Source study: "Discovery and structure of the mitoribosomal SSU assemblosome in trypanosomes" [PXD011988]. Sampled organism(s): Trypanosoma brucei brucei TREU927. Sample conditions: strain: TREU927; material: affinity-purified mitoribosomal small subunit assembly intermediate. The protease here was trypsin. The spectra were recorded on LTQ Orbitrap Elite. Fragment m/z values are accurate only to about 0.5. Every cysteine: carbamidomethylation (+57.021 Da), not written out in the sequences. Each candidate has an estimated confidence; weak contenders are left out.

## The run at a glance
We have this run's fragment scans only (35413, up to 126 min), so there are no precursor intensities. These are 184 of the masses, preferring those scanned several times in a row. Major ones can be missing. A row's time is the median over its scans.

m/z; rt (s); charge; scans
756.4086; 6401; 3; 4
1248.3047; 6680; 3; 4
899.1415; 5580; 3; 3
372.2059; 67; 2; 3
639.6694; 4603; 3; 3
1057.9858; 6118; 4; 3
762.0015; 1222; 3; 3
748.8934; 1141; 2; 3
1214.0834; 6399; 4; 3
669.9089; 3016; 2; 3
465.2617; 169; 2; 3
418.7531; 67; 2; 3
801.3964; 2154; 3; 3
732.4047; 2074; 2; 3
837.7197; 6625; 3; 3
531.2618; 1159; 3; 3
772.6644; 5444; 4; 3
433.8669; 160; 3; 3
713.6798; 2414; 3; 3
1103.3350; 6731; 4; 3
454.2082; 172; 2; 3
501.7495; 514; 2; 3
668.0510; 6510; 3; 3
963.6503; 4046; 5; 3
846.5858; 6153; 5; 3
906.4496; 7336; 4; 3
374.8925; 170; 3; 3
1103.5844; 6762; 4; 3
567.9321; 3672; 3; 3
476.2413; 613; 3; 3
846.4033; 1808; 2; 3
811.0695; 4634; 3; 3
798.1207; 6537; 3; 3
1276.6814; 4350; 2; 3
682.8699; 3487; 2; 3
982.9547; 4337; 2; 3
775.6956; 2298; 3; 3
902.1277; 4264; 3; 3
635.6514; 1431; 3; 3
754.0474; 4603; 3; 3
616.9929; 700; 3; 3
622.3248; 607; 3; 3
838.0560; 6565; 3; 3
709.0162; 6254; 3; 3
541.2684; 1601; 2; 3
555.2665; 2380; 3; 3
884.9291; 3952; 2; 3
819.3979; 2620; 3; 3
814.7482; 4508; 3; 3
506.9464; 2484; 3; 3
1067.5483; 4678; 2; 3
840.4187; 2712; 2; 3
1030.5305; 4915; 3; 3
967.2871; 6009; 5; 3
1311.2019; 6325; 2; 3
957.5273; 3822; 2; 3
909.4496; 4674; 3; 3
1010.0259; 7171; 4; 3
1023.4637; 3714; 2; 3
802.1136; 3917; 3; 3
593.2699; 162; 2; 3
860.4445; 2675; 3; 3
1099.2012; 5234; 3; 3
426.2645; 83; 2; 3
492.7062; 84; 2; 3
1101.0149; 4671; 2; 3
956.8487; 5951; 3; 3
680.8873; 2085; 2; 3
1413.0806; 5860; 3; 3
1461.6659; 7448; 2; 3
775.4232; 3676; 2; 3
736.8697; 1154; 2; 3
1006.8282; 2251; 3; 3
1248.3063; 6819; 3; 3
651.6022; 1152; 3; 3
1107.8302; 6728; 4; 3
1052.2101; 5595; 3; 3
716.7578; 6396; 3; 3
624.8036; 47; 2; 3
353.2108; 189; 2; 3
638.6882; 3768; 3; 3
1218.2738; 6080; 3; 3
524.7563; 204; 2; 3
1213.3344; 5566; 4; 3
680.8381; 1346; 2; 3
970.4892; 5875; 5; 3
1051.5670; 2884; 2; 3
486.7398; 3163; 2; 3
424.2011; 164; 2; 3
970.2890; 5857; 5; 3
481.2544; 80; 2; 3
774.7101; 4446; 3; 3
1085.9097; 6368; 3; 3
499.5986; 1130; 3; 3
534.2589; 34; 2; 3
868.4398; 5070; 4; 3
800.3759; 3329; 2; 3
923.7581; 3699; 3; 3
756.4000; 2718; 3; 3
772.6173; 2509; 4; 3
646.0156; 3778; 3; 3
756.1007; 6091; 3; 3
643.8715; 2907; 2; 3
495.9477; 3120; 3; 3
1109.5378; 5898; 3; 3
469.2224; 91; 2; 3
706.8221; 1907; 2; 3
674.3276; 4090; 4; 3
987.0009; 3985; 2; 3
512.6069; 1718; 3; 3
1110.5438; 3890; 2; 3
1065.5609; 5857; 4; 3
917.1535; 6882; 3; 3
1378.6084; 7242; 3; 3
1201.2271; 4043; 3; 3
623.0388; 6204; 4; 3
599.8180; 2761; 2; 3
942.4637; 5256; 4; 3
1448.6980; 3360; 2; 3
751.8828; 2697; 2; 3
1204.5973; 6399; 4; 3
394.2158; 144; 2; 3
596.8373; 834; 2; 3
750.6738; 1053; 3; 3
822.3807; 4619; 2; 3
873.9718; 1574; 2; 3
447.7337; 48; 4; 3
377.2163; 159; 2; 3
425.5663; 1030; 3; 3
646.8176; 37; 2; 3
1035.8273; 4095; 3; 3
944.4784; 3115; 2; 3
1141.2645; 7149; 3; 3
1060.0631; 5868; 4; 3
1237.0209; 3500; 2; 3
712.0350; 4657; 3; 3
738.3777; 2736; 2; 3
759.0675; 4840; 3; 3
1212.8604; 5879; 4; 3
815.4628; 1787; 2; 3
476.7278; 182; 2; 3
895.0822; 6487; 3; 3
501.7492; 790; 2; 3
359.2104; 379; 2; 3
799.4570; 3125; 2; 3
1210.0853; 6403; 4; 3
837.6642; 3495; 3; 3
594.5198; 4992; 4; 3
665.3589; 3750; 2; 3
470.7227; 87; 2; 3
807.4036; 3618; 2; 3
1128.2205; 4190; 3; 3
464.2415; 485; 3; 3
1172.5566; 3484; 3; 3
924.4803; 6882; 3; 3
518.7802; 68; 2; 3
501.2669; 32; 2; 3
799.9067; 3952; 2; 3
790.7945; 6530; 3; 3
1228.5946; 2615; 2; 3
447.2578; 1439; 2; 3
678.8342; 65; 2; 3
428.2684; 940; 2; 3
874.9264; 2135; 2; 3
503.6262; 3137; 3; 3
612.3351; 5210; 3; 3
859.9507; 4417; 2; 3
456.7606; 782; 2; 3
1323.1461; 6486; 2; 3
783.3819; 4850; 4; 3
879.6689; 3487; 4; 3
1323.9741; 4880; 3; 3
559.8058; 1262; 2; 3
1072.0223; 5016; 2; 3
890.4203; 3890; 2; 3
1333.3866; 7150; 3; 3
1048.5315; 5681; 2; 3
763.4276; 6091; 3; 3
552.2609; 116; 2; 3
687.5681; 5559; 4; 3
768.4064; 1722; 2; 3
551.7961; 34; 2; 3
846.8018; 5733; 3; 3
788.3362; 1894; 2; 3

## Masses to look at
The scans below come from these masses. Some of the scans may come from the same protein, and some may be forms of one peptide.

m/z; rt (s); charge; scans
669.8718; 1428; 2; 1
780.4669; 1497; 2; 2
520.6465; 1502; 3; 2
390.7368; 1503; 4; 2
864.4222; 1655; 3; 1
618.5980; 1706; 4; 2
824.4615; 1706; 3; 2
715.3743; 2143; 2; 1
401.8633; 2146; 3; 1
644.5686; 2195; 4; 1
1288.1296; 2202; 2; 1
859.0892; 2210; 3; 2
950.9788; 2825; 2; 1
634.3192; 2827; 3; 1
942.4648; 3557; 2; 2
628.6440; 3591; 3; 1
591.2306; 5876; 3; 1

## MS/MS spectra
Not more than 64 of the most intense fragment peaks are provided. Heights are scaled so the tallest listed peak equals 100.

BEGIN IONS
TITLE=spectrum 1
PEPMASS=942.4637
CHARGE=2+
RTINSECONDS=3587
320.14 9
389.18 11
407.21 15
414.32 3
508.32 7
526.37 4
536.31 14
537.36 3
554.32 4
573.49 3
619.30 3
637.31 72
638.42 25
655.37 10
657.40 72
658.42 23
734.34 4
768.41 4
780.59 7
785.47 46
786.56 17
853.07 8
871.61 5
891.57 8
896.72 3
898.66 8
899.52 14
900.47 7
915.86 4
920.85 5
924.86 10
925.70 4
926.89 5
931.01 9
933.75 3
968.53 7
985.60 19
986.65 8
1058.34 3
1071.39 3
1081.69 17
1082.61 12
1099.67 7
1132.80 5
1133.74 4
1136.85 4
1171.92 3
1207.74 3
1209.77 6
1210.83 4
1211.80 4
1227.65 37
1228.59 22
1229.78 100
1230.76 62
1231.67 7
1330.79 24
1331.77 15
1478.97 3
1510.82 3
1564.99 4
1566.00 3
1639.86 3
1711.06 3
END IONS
Peak identities: 657.40 = y5, 785.47 = y6, 898.66 = y7, 985.60 = y8, 1132.80 = y9, 1229.78 = y10, 1330.79 = y11, 1564.99 = y13, 320.14 = b3, 407.21 = b4, 554.32 = b5, 655.37 = b6, 899.52 = b8, 1099.67 = b10, 1227.65 = b11, 1510.82 = b13, 768.41 = y6-NH3, 389.18 = b4-H2O, 536.31 = b5-H2O, 637.31 = b6-H2O, 734.34 = b7-H2O, 1081.69 = b10-H2O, 1209.77 = b11-H2O, 526.37 = a5, 933.75 = precursor-H2O^2, 658.42 = y5 iso1, 786.56 = y6 iso1, 900.47 = b8 iso1, 986.65 = y8 iso1, 1133.74 = y9 iso1, 1210.83 = b11-H2O iso1, 1228.59 = b11 iso1, 1230.76 = y10 iso1, 1331.77 = y11 iso1, 1566.00 = y13 iso1
Peptide: (pyro)-QHASFTPFSIQPWQAR, almost certain
From: AB hydrolase-1 domain-containing protein (Tb07.15M23.630, Q57Y49)

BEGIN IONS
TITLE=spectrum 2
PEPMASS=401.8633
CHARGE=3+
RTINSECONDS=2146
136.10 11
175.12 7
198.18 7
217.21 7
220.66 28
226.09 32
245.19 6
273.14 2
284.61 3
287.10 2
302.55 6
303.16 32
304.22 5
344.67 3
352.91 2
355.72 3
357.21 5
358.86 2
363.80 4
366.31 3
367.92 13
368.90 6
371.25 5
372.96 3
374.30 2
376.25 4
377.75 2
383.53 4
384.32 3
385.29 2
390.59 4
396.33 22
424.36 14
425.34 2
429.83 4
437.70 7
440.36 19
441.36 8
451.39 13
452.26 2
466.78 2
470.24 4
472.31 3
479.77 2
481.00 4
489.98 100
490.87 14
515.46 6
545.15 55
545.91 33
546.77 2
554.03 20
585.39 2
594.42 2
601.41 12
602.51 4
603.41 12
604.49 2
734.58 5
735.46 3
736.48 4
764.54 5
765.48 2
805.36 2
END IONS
Peak identities: 175.12 = y1, 303.16 = y3, 440.36 = y4, 220.66 = y4^2, 603.41 = y5, 367.92 = y6^2, 424.36 = y7^2, 489.98 = y8^2, 554.03 = y9^2, 226.09 = b2, 357.21 = b3, 470.24 = b4, 601.41 = b5, 764.54 = b6, 451.39 = b7^2, 479.77 = b8^2, 515.46 = b9^2, 198.18 = a2, 396.33 = precursor-H2O^3, 136.10 = immonium Y, 602.51 = b5 iso1, 604.49 = y5 iso1, 765.48 = b6 iso1
Peptide: PQMLMYHGAR, almost certain
From: AB hydrolase-1 domain-containing protein (Tb07.15M23.630, Q57Y49)

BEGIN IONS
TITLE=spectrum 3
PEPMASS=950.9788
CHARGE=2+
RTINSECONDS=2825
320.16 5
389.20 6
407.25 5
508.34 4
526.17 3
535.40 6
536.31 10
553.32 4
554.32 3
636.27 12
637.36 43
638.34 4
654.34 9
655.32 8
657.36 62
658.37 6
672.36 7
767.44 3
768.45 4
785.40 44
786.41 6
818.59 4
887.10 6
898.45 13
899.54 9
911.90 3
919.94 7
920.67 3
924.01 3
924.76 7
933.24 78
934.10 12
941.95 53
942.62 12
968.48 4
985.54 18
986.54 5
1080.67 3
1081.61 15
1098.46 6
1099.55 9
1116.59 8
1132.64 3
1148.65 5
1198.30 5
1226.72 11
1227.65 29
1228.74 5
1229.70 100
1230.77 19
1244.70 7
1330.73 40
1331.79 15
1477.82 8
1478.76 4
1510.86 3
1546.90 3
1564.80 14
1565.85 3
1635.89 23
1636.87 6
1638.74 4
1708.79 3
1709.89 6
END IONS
Relative to scan 1, this peptide measures about 17.03 Da heavier. The peaks in common include that scan's y5, y6, y8, y9, y10, y11 and y13. Shifted by that mass: that scan's b6 to 672.36, b10 to 1116.59, b11 to 1244.70.
Peak identities: 657.36 = y5, 785.40 = y6, 985.54 = y8, 1132.64 = y9, 1229.70 = y10, 1330.73 = y11, 1477.82 = y12, 1564.80 = y13, 1635.89 = y14, 818.59 = y14^2, 887.10 = y15^2, 672.36 = b6, 1116.59 = b10, 1244.70 = b11, 767.44 = y6-H2O, 768.45 = y6-NH3, 968.48 = y8-NH3, 1546.90 = y13-H2O, 320.16 = b3-NH3, 407.25 = b4-NH3, 553.32 = b5-H2O, 654.34 = b6-H2O, 1098.46 = b10-H2O, 1099.55 = b10-NH3, 1226.72 = b11-H2O, 1227.65 = b11-NH3, 1510.86 = b13-NH3, 1638.74 = b14-NH3, 1708.79 = b15-H2O, 1709.89 = b15-NH3, 898.45 = y7 or b8-H2O, 941.95 = precursor-H2O^2, 658.37 = y5 iso1, 786.41 = y6 iso1, 1228.74 = b11-NH3 iso1, 1230.77 = y10 iso1, 1331.79 = y11 iso1, 1478.76 = y12 iso1, 1565.85 = y13 iso1, 1636.87 = y14 iso1
Peptide: QHASFTPFSIQPWQAR, almost certain
From: AB hydrolase-1 domain-containing protein (Tb07.15M23.630, Q57Y49)

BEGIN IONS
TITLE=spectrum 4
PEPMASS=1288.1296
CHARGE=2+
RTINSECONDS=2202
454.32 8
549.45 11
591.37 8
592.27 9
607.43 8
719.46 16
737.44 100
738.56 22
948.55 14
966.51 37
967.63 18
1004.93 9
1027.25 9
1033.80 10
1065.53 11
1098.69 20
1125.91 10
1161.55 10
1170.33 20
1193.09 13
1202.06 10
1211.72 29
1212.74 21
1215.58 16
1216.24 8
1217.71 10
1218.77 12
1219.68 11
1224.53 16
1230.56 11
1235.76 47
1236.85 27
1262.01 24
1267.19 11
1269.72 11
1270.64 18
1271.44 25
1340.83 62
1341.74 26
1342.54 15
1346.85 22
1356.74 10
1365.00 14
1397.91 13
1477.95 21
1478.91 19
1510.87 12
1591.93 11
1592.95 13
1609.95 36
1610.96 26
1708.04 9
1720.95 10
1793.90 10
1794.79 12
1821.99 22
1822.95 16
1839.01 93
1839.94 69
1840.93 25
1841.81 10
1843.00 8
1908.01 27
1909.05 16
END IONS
Peak identities: 454.32 = y4, 737.44 = y7, 966.51 = y9, 1065.53 = y10, 1235.76 = y12, 1477.95 = y14, 1793.90 = y17, 1908.01 = y19, 1170.33 = y24^2, 967.63 = b11, 1098.69 = b12, 1211.72 = b13, 1340.83 = b14, 1397.91 = b15, 1510.87 = b16, 1609.95 = b17, 1839.01 = b19, 719.46 = y7-H2O, 1217.71 = y12-H2O, 1218.77 = y12-NH3, 549.45 = b6-H2O, 1592.95 = b17-NH3, 1821.99 = b19-NH3, 948.55 = y9-H2O or b20^2, 1591.93 = b17-H2O or y15-NH3, 738.56 = y7 iso1, 1212.74 = b13 iso1, 1219.68 = y12-NH3 iso1, 1236.85 = y12 iso1, 1341.74 = b14 iso1, 1478.91 = y14 iso1, 1610.96 = b17 iso1, 1794.79 = y17 iso1, 1822.95 = b19-NH3 iso1, 1839.94 = b19 iso1, 1909.05 = y19 iso1
Peptide: HVASATTGGGQMLEGLVNDGPEVAHK, almost certain
From: AB hydrolase-1 domain-containing protein (Tb07.15M23.630, Q57Y49)

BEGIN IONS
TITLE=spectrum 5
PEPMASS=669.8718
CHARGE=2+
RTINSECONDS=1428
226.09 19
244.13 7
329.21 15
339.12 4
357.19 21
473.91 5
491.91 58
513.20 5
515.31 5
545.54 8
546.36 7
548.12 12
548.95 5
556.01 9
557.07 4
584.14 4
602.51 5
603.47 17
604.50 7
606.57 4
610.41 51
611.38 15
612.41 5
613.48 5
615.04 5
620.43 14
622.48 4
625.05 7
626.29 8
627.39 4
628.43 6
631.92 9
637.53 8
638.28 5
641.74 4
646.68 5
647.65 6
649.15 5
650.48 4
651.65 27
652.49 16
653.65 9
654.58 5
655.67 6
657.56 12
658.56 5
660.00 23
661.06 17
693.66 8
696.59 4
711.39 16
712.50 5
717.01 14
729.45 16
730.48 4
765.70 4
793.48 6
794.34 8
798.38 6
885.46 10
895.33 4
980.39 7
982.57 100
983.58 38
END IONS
Peak identities: 610.41 = y5, 885.46 = y8, 982.57 = y9, 491.91 = y9^2, 244.13 = b3, 357.19 = b4, 628.43 = b7, 729.45 = b8, 226.09 = b3-H2O, 339.12 = b4-H2O, 329.21 = a4, 711.39 = y6 or b8-H2O, 611.38 = y5 iso1, 730.48 = b8 iso1, 983.58 = y9 iso1
Peptide: ATALPSSTPPQLR, almost certain
From: Uncharacterized protein (Tb06.4M18.1040, Q584Q9)

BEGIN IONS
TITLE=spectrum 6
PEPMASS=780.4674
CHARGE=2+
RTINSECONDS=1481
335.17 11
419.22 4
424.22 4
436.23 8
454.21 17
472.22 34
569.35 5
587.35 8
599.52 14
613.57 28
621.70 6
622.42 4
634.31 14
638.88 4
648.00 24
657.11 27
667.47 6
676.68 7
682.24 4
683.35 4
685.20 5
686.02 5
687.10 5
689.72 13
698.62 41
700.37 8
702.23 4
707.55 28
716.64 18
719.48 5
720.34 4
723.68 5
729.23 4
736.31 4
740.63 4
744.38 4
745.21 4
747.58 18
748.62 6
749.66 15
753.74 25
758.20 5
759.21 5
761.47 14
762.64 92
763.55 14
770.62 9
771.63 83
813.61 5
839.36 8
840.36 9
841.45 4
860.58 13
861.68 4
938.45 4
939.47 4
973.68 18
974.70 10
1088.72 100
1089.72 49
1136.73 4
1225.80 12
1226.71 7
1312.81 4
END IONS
Peak identities: 335.17 = y3, 472.22 = y4, 587.35 = y5, 700.37 = y6, 1136.73 = y10, 424.22 = b4, 634.31 = b6, 747.58 = b7, 860.58 = b8, 973.68 = b9, 1088.72 = b10, 1225.80 = b11, 613.57 = b11^2, 1312.81 = b12, 657.11 = b12^2, 707.55 = b13^2, 454.21 = y4-H2O, 683.35 = y6-NH3, 698.62 = b13-H2O^2, 719.48 = a7, 771.63 = precursor-H2O^2, 748.62 = b7 iso1, 861.68 = b8 iso1, 974.70 = b9 iso1, 1089.72 = b10 iso1, 1226.71 = b11 iso1
Peptide: LGPRPLIILDHSTK, almost certain
From: AB hydrolase-1 domain-containing protein (Tb07.15M23.630, Q57Y49)

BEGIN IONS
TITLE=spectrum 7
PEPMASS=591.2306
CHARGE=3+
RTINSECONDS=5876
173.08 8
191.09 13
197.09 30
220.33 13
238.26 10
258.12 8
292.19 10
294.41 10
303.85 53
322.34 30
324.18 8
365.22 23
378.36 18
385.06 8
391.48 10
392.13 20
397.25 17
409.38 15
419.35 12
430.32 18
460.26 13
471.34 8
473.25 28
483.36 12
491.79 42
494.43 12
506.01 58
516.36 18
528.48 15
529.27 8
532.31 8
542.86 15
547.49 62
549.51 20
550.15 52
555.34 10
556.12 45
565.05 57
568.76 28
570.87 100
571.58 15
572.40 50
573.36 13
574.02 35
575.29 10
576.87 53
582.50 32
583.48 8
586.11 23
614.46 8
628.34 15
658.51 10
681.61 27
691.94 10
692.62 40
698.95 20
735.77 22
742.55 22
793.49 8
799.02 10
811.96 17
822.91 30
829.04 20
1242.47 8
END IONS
Peak identities: no ion series assigned
Peptide: not identified

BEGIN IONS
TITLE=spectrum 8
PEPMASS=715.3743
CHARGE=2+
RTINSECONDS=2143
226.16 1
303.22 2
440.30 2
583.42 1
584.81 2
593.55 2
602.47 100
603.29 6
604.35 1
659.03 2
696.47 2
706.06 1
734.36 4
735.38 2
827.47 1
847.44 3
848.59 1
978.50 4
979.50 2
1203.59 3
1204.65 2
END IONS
Compared with scan 2, the neutral mass is about 226.17 Da heavier. Shared peaks include that scan's y3, y4 and y5. Moved by the same mass: that scan's b3 to 583.42 (b5 here), b4 to 696.47 (b6 here), b5 to 827.47 (b7 here).
Peak identities: 303.22 = y3, 440.30 = y4, 603.29 = y5, 734.36 = y6, 847.44 = y7, 978.50 = y8, 1203.59 = y10, 602.47 = y10^2, 659.03 = y11^2, 583.42 = b5, 696.47 = b6, 827.47 = b7, 604.35 = y5 iso1, 735.38 = y6 iso1, 848.59 = y7 iso1, 979.50 = y8 iso1, 1204.65 = y10 iso1
Peptide: LLPQMLMYHGAR, almost certain
From: AB hydrolase-1 domain-containing protein (Tb07.15M23.630, Q57Y49)

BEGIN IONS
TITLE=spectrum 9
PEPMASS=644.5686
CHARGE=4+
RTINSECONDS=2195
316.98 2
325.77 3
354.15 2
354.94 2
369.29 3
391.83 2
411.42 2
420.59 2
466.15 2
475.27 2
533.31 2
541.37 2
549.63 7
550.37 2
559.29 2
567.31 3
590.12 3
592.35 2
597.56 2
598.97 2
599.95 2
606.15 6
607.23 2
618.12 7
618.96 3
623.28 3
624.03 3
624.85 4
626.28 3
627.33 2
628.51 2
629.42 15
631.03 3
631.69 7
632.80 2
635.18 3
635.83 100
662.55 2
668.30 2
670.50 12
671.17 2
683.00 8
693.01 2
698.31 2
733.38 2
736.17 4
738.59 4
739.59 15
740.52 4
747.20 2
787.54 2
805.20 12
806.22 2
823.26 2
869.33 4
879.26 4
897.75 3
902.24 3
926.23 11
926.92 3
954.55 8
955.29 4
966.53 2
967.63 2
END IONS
Peak identities: 683.00 = y13^2, 739.59 = y14^2, 805.20 = y15^2, 926.23 = y18^2, 954.55 = y19^2, 670.50 = y20^3, 466.15 = b5, 567.31 = b6, 668.30 = b7
Peptide: HVASATTGGGQMLEGLVNDGPEVAHK, almost certain
From: AB hydrolase-1 domain-containing protein (Tb07.15M23.630, Q57Y49)

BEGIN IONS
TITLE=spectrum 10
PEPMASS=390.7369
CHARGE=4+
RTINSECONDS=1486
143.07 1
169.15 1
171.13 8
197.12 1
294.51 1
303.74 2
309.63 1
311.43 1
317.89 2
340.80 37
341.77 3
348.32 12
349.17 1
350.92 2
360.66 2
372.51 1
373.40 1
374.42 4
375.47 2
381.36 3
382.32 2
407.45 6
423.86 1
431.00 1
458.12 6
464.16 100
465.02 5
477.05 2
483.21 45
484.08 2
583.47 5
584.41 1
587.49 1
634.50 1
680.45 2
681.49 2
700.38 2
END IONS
Peak identities: 700.38 = y6, 350.92 = y6^2, 407.45 = y7^2, 483.21 = y13^3, 171.13 = b2, 374.42 = b7^2, 464.16 = y8^2 or y12^3
Peptide: LGPRPLIILDHSTK, almost certain
From: AB hydrolase-1 domain-containing protein (Tb07.15M23.630, Q57Y49)

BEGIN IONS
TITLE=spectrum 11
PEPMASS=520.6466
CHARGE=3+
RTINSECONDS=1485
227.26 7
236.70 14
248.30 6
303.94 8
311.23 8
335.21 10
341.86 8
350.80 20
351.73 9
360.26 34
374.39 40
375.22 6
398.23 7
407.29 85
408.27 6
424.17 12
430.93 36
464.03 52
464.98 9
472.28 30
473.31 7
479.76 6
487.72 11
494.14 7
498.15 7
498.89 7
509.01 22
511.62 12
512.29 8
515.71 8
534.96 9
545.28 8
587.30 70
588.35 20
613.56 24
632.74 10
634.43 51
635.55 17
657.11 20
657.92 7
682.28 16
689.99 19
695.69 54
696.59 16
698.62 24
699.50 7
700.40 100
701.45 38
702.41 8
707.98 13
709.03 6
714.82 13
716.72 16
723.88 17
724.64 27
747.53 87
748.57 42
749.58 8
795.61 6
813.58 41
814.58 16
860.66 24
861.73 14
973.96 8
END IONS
Same neutral mass as scan 10, in a different charge state and at about the same time. Recurring here: that scan's b7^2, y6, y6^2 and y7^2.
Peak identities: 248.30 = y2, 335.21 = y3, 472.28 = y4, 236.70 = y4^2, 587.30 = y5, 700.40 = y6, 350.80 = y6^2, 813.58 = y7, 407.29 = y7^2, 464.03 = y8^2, 695.69 = y12^2, 723.88 = y13^2, 424.17 = b4, 634.43 = b6, 747.53 = b7, 374.39 = b7^2, 860.66 = b8, 430.93 = b8^2, 613.56 = b11^2, 657.11 = b12^2, 398.23 = y7-H2O^2, 698.62 = b13-H2O^2, 473.31 = y4 iso1, 588.35 = y5 iso1, 635.55 = b6 iso1, 701.45 = y6 iso1, 748.57 = b7 iso1, 814.58 = y7 iso1, 861.73 = b8 iso1
Peptide: LGPRPLIILDHSTK, almost certain
From: AB hydrolase-1 domain-containing protein (Tb07.15M23.630, Q57Y49)

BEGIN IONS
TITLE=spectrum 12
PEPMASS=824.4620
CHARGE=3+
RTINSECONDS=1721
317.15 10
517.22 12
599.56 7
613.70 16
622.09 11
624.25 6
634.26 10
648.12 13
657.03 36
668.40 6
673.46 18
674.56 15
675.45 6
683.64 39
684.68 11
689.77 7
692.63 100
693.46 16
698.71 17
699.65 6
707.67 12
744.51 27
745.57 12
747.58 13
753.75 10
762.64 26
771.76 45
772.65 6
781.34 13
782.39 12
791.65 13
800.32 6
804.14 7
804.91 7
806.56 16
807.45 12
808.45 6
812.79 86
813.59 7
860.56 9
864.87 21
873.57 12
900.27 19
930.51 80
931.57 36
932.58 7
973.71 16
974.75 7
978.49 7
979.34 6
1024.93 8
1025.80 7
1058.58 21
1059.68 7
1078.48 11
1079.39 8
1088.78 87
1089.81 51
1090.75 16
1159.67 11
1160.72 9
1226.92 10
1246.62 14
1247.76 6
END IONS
Against scan 6, this peptide measures about 911.44 Da heavier. Shared peaks include scan 6's b7, b8, b9, b10, b12^2 and b13^2. Shifted by that mass: that scan's y3 to 1246.62 (y13 here).
Peak identities: 317.15 = y3, 517.22 = y5, 673.46 = y7, 744.51 = y8, 873.57 = y9, 930.51 = y10, 1058.58 = y11, 1159.67 = y12, 1246.62 = y13, 692.63 = y14^2, 806.56 = y16^2, 747.58 = b7, 860.56 = b8, 973.71 = b9, 1088.78 = b10, 657.03 = b12^2, 707.67 = b13^2, 771.76 = b14^2, 864.87 = b16^2, 900.27 = b17^2, 1078.48 = b21^2, 648.12 = b12-H2O^2, 698.71 = b13-H2O^2, 762.64 = b14-H2O^2, 683.64 = y20^3 or y14-H2O^2, 745.57 = y8 iso1, 931.57 = y10 iso1, 974.75 = b9 iso1, 1059.68 = y11 iso1, 1089.81 = b10 iso1, 1160.72 = y12 iso1, 1247.76 = y13 iso1
Peptide: LGPRPLIILDHSTKGEAGVAEAAR, almost certain
From: AB hydrolase-1 domain-containing protein (Tb07.15M23.630, Q57Y49)

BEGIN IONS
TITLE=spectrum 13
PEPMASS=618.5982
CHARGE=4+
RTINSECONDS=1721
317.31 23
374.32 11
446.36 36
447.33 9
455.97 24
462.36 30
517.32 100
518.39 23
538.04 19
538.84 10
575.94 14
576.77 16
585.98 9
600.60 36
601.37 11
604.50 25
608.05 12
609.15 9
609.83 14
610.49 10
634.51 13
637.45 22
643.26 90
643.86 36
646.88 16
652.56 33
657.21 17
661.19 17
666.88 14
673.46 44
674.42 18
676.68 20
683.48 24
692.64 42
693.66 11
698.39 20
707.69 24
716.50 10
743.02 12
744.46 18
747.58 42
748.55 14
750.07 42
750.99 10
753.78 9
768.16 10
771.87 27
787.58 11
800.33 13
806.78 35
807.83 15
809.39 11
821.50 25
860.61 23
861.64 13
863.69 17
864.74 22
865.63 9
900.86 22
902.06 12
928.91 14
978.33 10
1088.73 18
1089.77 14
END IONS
The same neutral mass as scan 12, at another charge and at about the same time. Recurring here: that scan's b13^2, b16^2, y3, y5, y7, y8, y14^2 and y16^2.
Peak identities: 317.31 = y3, 446.36 = y4, 517.32 = y5, 673.46 = y7, 744.46 = y8, 692.64 = y14^2, 462.36 = y14^3, 750.07 = y15^2, 806.78 = y16^2, 634.51 = b6, 747.58 = b7, 374.32 = b7^2, 860.61 = b8, 1088.73 = b10, 657.21 = b12^2, 707.69 = b13^2, 800.33 = b15^2, 864.74 = b16^2, 600.60 = b17^3, 978.33 = b19^2, 652.56 = b19^3, 447.33 = y4 iso1, 518.39 = y5 iso1, 674.42 = y7 iso1, 748.55 = b7 iso1, 861.64 = b8 iso1, 1089.77 = b10 iso1
Peptide: LGPRPLIILDHSTKGEAGVAEAAR, almost certain
From: AB hydrolase-1 domain-containing protein (Tb07.15M23.630, Q57Y49)

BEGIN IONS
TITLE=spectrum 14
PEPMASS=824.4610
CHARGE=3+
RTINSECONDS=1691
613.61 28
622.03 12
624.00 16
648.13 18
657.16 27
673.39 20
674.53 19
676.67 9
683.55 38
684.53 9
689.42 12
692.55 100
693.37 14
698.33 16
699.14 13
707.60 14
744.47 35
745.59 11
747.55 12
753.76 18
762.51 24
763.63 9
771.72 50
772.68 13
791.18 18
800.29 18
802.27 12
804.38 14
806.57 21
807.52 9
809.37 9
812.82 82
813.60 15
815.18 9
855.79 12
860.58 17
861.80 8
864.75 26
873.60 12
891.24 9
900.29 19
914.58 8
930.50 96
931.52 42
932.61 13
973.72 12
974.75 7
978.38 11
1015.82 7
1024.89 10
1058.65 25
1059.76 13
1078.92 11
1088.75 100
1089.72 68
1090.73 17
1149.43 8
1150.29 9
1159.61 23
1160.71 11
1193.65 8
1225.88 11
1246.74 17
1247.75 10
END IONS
Same neutral mass as scan 13, in a different charge state and at about the same time. Shared peaks include that scan's b13^2, b15^2, b16^2, b19^2, y7, y8, y14^2 and y16^2.
Peak identities: 673.39 = y7, 744.47 = y8, 873.60 = y9, 930.50 = y10, 1058.65 = y11, 1159.61 = y12, 1246.74 = y13, 624.00 = y13^2, 692.55 = y14^2, 806.57 = y16^2, 747.55 = b7, 860.58 = b8, 973.72 = b9, 1088.75 = b10, 657.16 = b12^2, 707.60 = b13^2, 771.72 = b14^2, 800.29 = b15^2, 864.75 = b16^2, 900.29 = b17^2, 978.38 = b19^2, 1149.43 = b23^2, 1015.82 = y20-H2O^2, 683.55 = y20^3 or y14-H2O^2, 745.59 = y8 iso1, 931.52 = y10 iso1, 974.75 = b9 iso1, 1059.76 = y11 iso1, 1089.72 = b10 iso1, 1160.71 = y12 iso1, 1247.75 = y13 iso1
Peptide: LGPRPLIILDHSTKGEAGVAEAAR, almost certain
From: AB hydrolase-1 domain-containing protein (Tb07.15M23.630, Q57Y49)

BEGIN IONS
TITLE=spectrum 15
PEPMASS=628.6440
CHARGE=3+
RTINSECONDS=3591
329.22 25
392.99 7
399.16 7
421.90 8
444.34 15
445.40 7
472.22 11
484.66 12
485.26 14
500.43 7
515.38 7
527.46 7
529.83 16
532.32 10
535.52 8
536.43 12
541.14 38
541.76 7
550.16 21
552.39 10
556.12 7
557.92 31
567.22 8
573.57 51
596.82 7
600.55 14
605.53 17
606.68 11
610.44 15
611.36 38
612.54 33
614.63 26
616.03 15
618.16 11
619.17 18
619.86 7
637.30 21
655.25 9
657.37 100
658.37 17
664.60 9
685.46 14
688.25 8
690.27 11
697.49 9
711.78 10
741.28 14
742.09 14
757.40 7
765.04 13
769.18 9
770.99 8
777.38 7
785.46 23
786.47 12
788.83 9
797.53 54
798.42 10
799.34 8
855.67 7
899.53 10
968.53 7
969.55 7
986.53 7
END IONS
Same neutral mass as scan 1, at another charge and at about the same time. The peaks in common include that scan's b6, b8, y5 and y6.
Peak identities: 657.37 = y5, 785.46 = y6, 655.25 = b6, 899.53 = b8, 986.53 = b9, 614.63 = b11^2, 855.67 = b15^2, 557.92 = y9-H2O^2, 637.30 = b6-H2O, 658.37 = y5 iso1, 786.47 = y6 iso1
Peptide: (pyro)-QHASFTPFSIQPWQAR, highly likely
From: AB hydrolase-1 domain-containing protein (Tb07.15M23.630, Q57Y49)

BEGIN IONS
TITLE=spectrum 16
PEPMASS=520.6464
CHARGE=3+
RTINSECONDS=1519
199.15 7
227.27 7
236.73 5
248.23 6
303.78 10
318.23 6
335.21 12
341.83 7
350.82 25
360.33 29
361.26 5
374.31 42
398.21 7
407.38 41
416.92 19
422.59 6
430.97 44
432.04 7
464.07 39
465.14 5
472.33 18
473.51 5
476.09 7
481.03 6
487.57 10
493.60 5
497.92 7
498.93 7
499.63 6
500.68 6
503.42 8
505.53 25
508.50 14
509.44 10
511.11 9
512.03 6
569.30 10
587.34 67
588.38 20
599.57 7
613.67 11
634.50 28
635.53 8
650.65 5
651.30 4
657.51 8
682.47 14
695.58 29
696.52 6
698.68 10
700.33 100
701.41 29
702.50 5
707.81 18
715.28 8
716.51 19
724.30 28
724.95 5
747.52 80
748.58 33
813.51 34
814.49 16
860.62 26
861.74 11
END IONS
Same precursor as scan 11. The peaks in common include that scan's y4^2, y5, y6, y6^2, y7, y7^2, y12^2 and y13^2.
Peak identities: 248.23 = y2, 335.21 = y3, 472.33 = y4, 236.73 = y4^2, 587.34 = y5, 700.33 = y6, 350.82 = y6^2, 813.51 = y7, 407.38 = y7^2, 695.58 = y12^2, 724.30 = y13^2, 634.50 = b6, 747.52 = b7, 374.31 = b7^2, 860.62 = b8, 430.97 = b8^2, 487.57 = b9^2, 613.67 = b11^2, 707.81 = b13^2, 682.47 = y6-H2O, 503.42 = b5-H2O, 698.68 = b13-H2O^2, 464.07 = y8^2 or y12^3, 569.30 = y5-H2O or y10^2, 473.51 = y4 iso1, 588.38 = y5 iso1, 635.53 = b6 iso1, 701.41 = y6 iso1, 748.58 = b7 iso1, 814.49 = y7 iso1, 861.74 = b8 iso1
Peptide: LGPRPLIILDHSTK, almost certain
From: AB hydrolase-1 domain-containing protein (Tb07.15M23.630, Q57Y49)

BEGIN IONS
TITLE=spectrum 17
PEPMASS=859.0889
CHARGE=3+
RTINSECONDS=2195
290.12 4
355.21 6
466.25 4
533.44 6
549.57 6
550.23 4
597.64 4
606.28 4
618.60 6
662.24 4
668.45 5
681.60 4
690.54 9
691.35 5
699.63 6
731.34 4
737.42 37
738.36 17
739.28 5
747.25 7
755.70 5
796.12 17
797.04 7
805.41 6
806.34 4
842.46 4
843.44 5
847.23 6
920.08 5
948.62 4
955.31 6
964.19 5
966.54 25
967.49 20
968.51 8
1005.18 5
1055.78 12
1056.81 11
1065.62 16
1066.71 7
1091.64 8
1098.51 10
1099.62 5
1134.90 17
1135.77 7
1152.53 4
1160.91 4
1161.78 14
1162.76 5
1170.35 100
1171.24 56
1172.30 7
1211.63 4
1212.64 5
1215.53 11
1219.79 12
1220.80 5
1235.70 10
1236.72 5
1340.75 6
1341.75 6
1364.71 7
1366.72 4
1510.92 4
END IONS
The same neutral mass as scan 4, at another charge and at about the same time. Recurring here: that scan's b12, b13, b14, y7, y9, y10, y12 and y24^2.
Peak identities: 355.21 = y3, 737.42 = y7, 966.54 = y9, 1065.62 = y10, 533.44 = y10^2, 1235.70 = y12, 1364.71 = y13, 1005.18 = y20^2, 1055.78 = y21^2, 1134.90 = y23^2, 1170.35 = y24^2, 1219.79 = y25^2, 466.25 = b5, 668.45 = b7, 1098.51 = b12, 1211.63 = b13, 606.28 = b13^2, 1340.75 = b14, 920.08 = b19^2, 1215.53 = b25^2, 796.12 = y15-H2O^2, 290.12 = b3-H2O, 690.54 = b15-H2O^2, 738.36 = y7 iso1, 1066.71 = y10 iso1, 1099.62 = b12 iso1, 1236.72 = y12 iso1
Peptide: HVASATTGGGQMLEGLVNDGPEVAHK, almost certain
From: AB hydrolase-1 domain-containing protein (Tb07.15M23.630, Q57Y49)

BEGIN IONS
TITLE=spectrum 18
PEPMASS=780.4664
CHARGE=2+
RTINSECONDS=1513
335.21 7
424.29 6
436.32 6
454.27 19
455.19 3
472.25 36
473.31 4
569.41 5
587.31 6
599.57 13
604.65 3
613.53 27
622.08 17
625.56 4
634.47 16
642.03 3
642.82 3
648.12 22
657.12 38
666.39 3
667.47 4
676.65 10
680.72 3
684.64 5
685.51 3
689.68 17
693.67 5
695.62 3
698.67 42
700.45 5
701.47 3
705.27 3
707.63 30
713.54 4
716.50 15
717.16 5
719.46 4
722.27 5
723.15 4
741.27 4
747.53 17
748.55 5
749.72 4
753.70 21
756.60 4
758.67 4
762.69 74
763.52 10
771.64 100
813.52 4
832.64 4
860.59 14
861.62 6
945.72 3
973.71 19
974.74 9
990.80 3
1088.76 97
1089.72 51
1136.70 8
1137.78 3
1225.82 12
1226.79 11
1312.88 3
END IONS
The same neutral mass as scan 11, at another charge and at about the same time. Shared peaks include that scan's b11^2, b12^2, y3, y4, y5, y6, y7 and y12^2.
Peak identities: 335.21 = y3, 472.25 = y4, 587.31 = y5, 700.45 = y6, 813.52 = y7, 1136.70 = y10, 695.62 = y12^2, 424.29 = b4, 634.47 = b6, 747.53 = b7, 860.59 = b8, 973.71 = b9, 1088.76 = b10, 1225.82 = b11, 613.53 = b11^2, 1312.88 = b12, 657.12 = b12^2, 707.63 = b13^2, 454.27 = y4-H2O, 648.12 = b12-H2O^2, 832.64 = a8, 945.72 = a9, 771.64 = precursor-H2O^2, 473.31 = y4 iso1, 701.47 = y6 iso1, 748.55 = b7 iso1, 861.62 = b8 iso1, 974.74 = b9 iso1, 1089.72 = b10 iso1, 1137.78 = y10 iso1, 1226.79 = b11 iso1
Peptide: LGPRPLIILDHSTK, almost certain
From: AB hydrolase-1 domain-containing protein (Tb07.15M23.630, Q57Y49)

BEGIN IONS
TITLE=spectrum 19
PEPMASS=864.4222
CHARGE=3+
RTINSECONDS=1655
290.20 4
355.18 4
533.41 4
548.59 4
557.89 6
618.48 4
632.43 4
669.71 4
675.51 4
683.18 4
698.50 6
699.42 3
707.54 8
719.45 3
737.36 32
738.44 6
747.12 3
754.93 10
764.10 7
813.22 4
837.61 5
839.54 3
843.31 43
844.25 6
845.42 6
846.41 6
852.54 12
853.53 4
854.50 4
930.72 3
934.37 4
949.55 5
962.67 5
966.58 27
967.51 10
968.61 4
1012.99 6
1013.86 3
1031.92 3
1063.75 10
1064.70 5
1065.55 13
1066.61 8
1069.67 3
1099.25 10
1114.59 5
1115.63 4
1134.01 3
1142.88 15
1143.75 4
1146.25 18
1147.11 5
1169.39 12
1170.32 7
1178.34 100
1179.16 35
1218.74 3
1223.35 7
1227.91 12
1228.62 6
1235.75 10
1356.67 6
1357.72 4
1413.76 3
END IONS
Compared with scan 17, the neutral mass is about 16.00 Da heavier. Recurring here: that scan's y7, y9, y10, y10^2 and y12. Moved by the same mass, divided by the ion's charge: scan 17's b12 to 1114.59, b14 to 1356.67, b25^2 to 1223.35, y20^2 to 1012.99, y21^2 to 1063.75.
Peak identities: 737.36 = y7, 852.54 = y8, 966.58 = y9, 1065.55 = y10, 533.41 = y10^2, 1235.75 = y12, 618.48 = y12^2, 962.67 = y19^2, 1012.99 = y20^2, 1063.75 = y21^2, 1099.25 = y22^2, 1142.88 = y23^2, 1178.34 = y24^2, 1227.91 = y25^2, 839.54 = b10, 1114.59 = b12, 557.89 = b12^2, 1356.67 = b14, 1413.76 = b15, 764.10 = b16^2, 1069.67 = b22^2, 1223.35 = b25^2, 719.45 = y7-H2O, 1169.39 = y24-H2O^2, 290.20 = b3-H2O, 754.93 = b16-H2O^2, 738.44 = y7 iso1, 853.53 = y8 iso1, 1066.61 = y10 iso1, 1115.63 = b12 iso1, 1357.72 = b14 iso1
Peptide: HVASATTGGGQM(ox)LEGLVNDGPEVAHK, almost certain
From: AB hydrolase-1 domain-containing protein (Tb07.15M23.630, Q57Y49)

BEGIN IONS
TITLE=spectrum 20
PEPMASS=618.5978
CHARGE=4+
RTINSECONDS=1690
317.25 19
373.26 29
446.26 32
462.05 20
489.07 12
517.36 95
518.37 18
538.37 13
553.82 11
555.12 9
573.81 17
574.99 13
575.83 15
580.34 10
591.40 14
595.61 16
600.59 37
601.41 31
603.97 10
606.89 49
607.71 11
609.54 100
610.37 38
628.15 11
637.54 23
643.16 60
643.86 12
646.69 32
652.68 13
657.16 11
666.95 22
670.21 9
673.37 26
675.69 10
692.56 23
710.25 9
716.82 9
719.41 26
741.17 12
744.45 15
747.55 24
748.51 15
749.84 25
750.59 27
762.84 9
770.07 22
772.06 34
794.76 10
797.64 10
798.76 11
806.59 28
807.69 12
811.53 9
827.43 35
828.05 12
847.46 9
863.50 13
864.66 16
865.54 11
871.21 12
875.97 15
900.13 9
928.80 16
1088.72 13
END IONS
Same neutral mass as scan 14, at another charge and at about the same time. Recurring here: scan 14's b10, b12^2, b16^2, b17^2, y7, y8, y14^2 and y16^2.
Peak identities: 317.25 = y3, 446.26 = y4, 517.36 = y5, 673.37 = y7, 744.45 = y8, 580.34 = y12^2, 692.56 = y14^2, 749.84 = y15^2, 806.59 = y16^2, 747.55 = b7, 1088.72 = b10, 657.16 = b12^2, 864.66 = b16^2, 900.13 = b17^2, 600.59 = b17^3, 928.80 = b18^2, 518.37 = y5 iso1, 748.51 = b7 iso1
Peptide: LGPRPLIILDHSTKGEAGVAEAAR, highly likely
From: AB hydrolase-1 domain-containing protein (Tb07.15M23.630, Q57Y49)

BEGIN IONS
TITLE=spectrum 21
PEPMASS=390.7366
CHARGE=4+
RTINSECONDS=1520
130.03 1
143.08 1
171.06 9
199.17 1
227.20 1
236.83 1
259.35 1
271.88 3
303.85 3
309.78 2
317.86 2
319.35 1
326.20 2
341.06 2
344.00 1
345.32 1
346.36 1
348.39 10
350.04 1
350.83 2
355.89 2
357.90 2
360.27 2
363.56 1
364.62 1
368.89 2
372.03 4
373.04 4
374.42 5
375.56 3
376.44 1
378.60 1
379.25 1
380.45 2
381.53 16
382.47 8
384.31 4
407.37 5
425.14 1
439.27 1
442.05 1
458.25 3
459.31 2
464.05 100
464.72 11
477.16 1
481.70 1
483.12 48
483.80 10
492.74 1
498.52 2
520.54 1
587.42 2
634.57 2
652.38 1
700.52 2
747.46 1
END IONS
Same neutral mass as scan 16, in a different charge state and at about the same time. Recurring here: scan 16's b6, b7^2 and y5.
Peak identities: 587.42 = y5, 464.05 = y8^2, 483.12 = y13^3, 171.06 = b2, 634.57 = b6, 374.42 = b7^2
Peptide: LGPRPLIILDHSTK, almost certain
From: AB hydrolase-1 domain-containing protein (Tb07.15M23.630, Q57Y49)

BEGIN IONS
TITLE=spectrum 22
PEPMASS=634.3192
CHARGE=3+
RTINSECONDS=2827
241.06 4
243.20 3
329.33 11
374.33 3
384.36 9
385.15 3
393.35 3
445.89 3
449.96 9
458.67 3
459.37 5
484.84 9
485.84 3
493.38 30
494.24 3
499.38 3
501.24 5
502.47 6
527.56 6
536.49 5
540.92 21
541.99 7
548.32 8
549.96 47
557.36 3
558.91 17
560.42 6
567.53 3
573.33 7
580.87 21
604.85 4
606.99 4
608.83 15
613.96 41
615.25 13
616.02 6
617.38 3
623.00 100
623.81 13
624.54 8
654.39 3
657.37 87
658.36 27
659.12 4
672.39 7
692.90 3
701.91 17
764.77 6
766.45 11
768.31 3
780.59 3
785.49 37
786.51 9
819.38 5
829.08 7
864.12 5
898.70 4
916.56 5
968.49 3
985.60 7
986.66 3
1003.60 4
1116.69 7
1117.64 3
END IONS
Same neutral mass as scan 3, at another charge and at about the same time. Recurring here: that scan's b6, b10, y5, y6 and y8.
Peak identities: 374.33 = y3, 560.42 = y4, 657.37 = y5, 329.33 = y5^2, 785.49 = y6, 898.70 = y7, 985.60 = y8, 493.38 = y8^2, 615.25 = y10^2, 672.39 = b6, 916.56 = b8, 1003.60 = b9, 502.47 = b9^2, 1116.69 = b10, 558.91 = b10^2, 623.00 = b11^2, 864.12 = b15^2, 654.39 = b6-H2O, 549.96 = b10-H2O^2, 613.96 = b11-H2O^2, 449.96 = b8-H2O^2 or y7^2, 658.36 = y5 iso1, 786.51 = y6 iso1, 986.66 = y8 iso1, 1117.64 = b10 iso1
Peptide: QHASFTPFSIQPWQAR, almost certain
From: AB hydrolase-1 domain-containing protein (Tb07.15M23.630, Q57Y49)

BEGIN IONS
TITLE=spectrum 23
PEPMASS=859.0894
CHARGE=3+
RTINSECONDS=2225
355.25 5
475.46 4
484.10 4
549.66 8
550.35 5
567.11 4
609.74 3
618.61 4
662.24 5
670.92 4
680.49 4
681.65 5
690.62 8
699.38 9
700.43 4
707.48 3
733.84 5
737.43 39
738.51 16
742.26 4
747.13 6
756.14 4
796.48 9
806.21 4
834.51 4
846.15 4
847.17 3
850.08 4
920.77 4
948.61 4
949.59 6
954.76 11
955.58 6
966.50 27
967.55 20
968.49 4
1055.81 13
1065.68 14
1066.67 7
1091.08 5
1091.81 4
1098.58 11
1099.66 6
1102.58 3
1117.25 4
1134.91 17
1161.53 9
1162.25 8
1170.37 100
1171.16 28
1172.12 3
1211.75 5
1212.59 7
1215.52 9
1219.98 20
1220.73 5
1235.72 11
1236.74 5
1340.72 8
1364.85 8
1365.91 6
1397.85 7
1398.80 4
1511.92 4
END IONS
Same precursor as scan 17. Shared peaks include scan 17's y9, y10, y12, y13, y21^2, y23^2, y24^2 and y25^2.
Peak identities: 355.25 = y3, 680.49 = y6, 737.43 = y7, 966.50 = y9, 1065.68 = y10, 1235.72 = y12, 1364.85 = y13, 954.76 = y19^2, 1055.81 = y21^2, 1091.08 = y22^2, 1134.91 = y23^2, 1170.37 = y24^2, 1219.98 = y25^2, 1098.58 = b12, 549.66 = b12^2, 1211.75 = b13, 1340.72 = b14, 670.92 = b14^2, 1397.85 = b15, 699.38 = b15^2, 756.14 = b16^2, 1215.52 = b25^2, 834.51 = y8-H2O, 707.48 = b8-H2O, 690.62 = b15-H2O^2, 738.51 = y7 iso1, 1066.67 = y10 iso1, 1099.66 = b12 iso1, 1236.74 = y12 iso1, 1365.91 = y13 iso1, 1398.80 = b15 iso1
Peptide: HVASATTGGGQMLEGLVNDGPEVAHK, almost certain
From: AB hydrolase-1 domain-containing protein (Tb07.15M23.630, Q57Y49)

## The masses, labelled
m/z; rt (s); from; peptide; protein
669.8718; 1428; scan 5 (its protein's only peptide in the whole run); ATALPSSTPPQLR; Uncharacterized protein (Q584Q9) (rests on one peptide)
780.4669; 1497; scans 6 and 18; LGPRPLIILDHSTK; Tb07.15M23.630
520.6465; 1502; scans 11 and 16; LGPRPLIILDHSTK; Tb07.15M23.630
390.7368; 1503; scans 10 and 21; LGPRPLIILDHSTK; Tb07.15M23.630
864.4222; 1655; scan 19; HVASATTGGGQM(ox)LEGLVNDGPEVAHK; Tb07.15M23.630
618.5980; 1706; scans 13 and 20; LGPRPLIILDHSTKGEAGVAEAAR; Tb07.15M23.630
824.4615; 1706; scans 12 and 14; LGPRPLIILDHSTKGEAGVAEAAR; Tb07.15M23.630
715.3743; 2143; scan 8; LLPQMLMYHGAR; Tb07.15M23.630
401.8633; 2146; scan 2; PQMLMYHGAR; Tb07.15M23.630
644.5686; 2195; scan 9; HVASATTGGGQMLEGLVNDGPEVAHK; Tb07.15M23.630
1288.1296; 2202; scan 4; HVASATTGGGQMLEGLVNDGPEVAHK; Tb07.15M23.630
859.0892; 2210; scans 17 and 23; HVASATTGGGQMLEGLVNDGPEVAHK; Tb07.15M23.630
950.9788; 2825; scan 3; QHASFTPFSIQPWQAR; Tb07.15M23.630
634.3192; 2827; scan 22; QHASFTPFSIQPWQAR; Tb07.15M23.630
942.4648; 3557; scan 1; (pyro)-QHASFTPFSIQPWQAR; Tb07.15M23.630
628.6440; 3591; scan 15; (pyro)-QHASFTPFSIQPWQAR; Tb07.15M23.630
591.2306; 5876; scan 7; not assigned; -

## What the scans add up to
- Scans 1, 2, 3, 4, 6, 8, 9, 10, 11, 12, 13, 14, 15, 16, 17, 18, 19, 20, 21, 22 and 23: 6 peptides of AB hydrolase-1 domain-containing protein (Tb07.15M23.630, Q57Y49). These scans cover residues 9-50 and 59-94 of its 378 residues.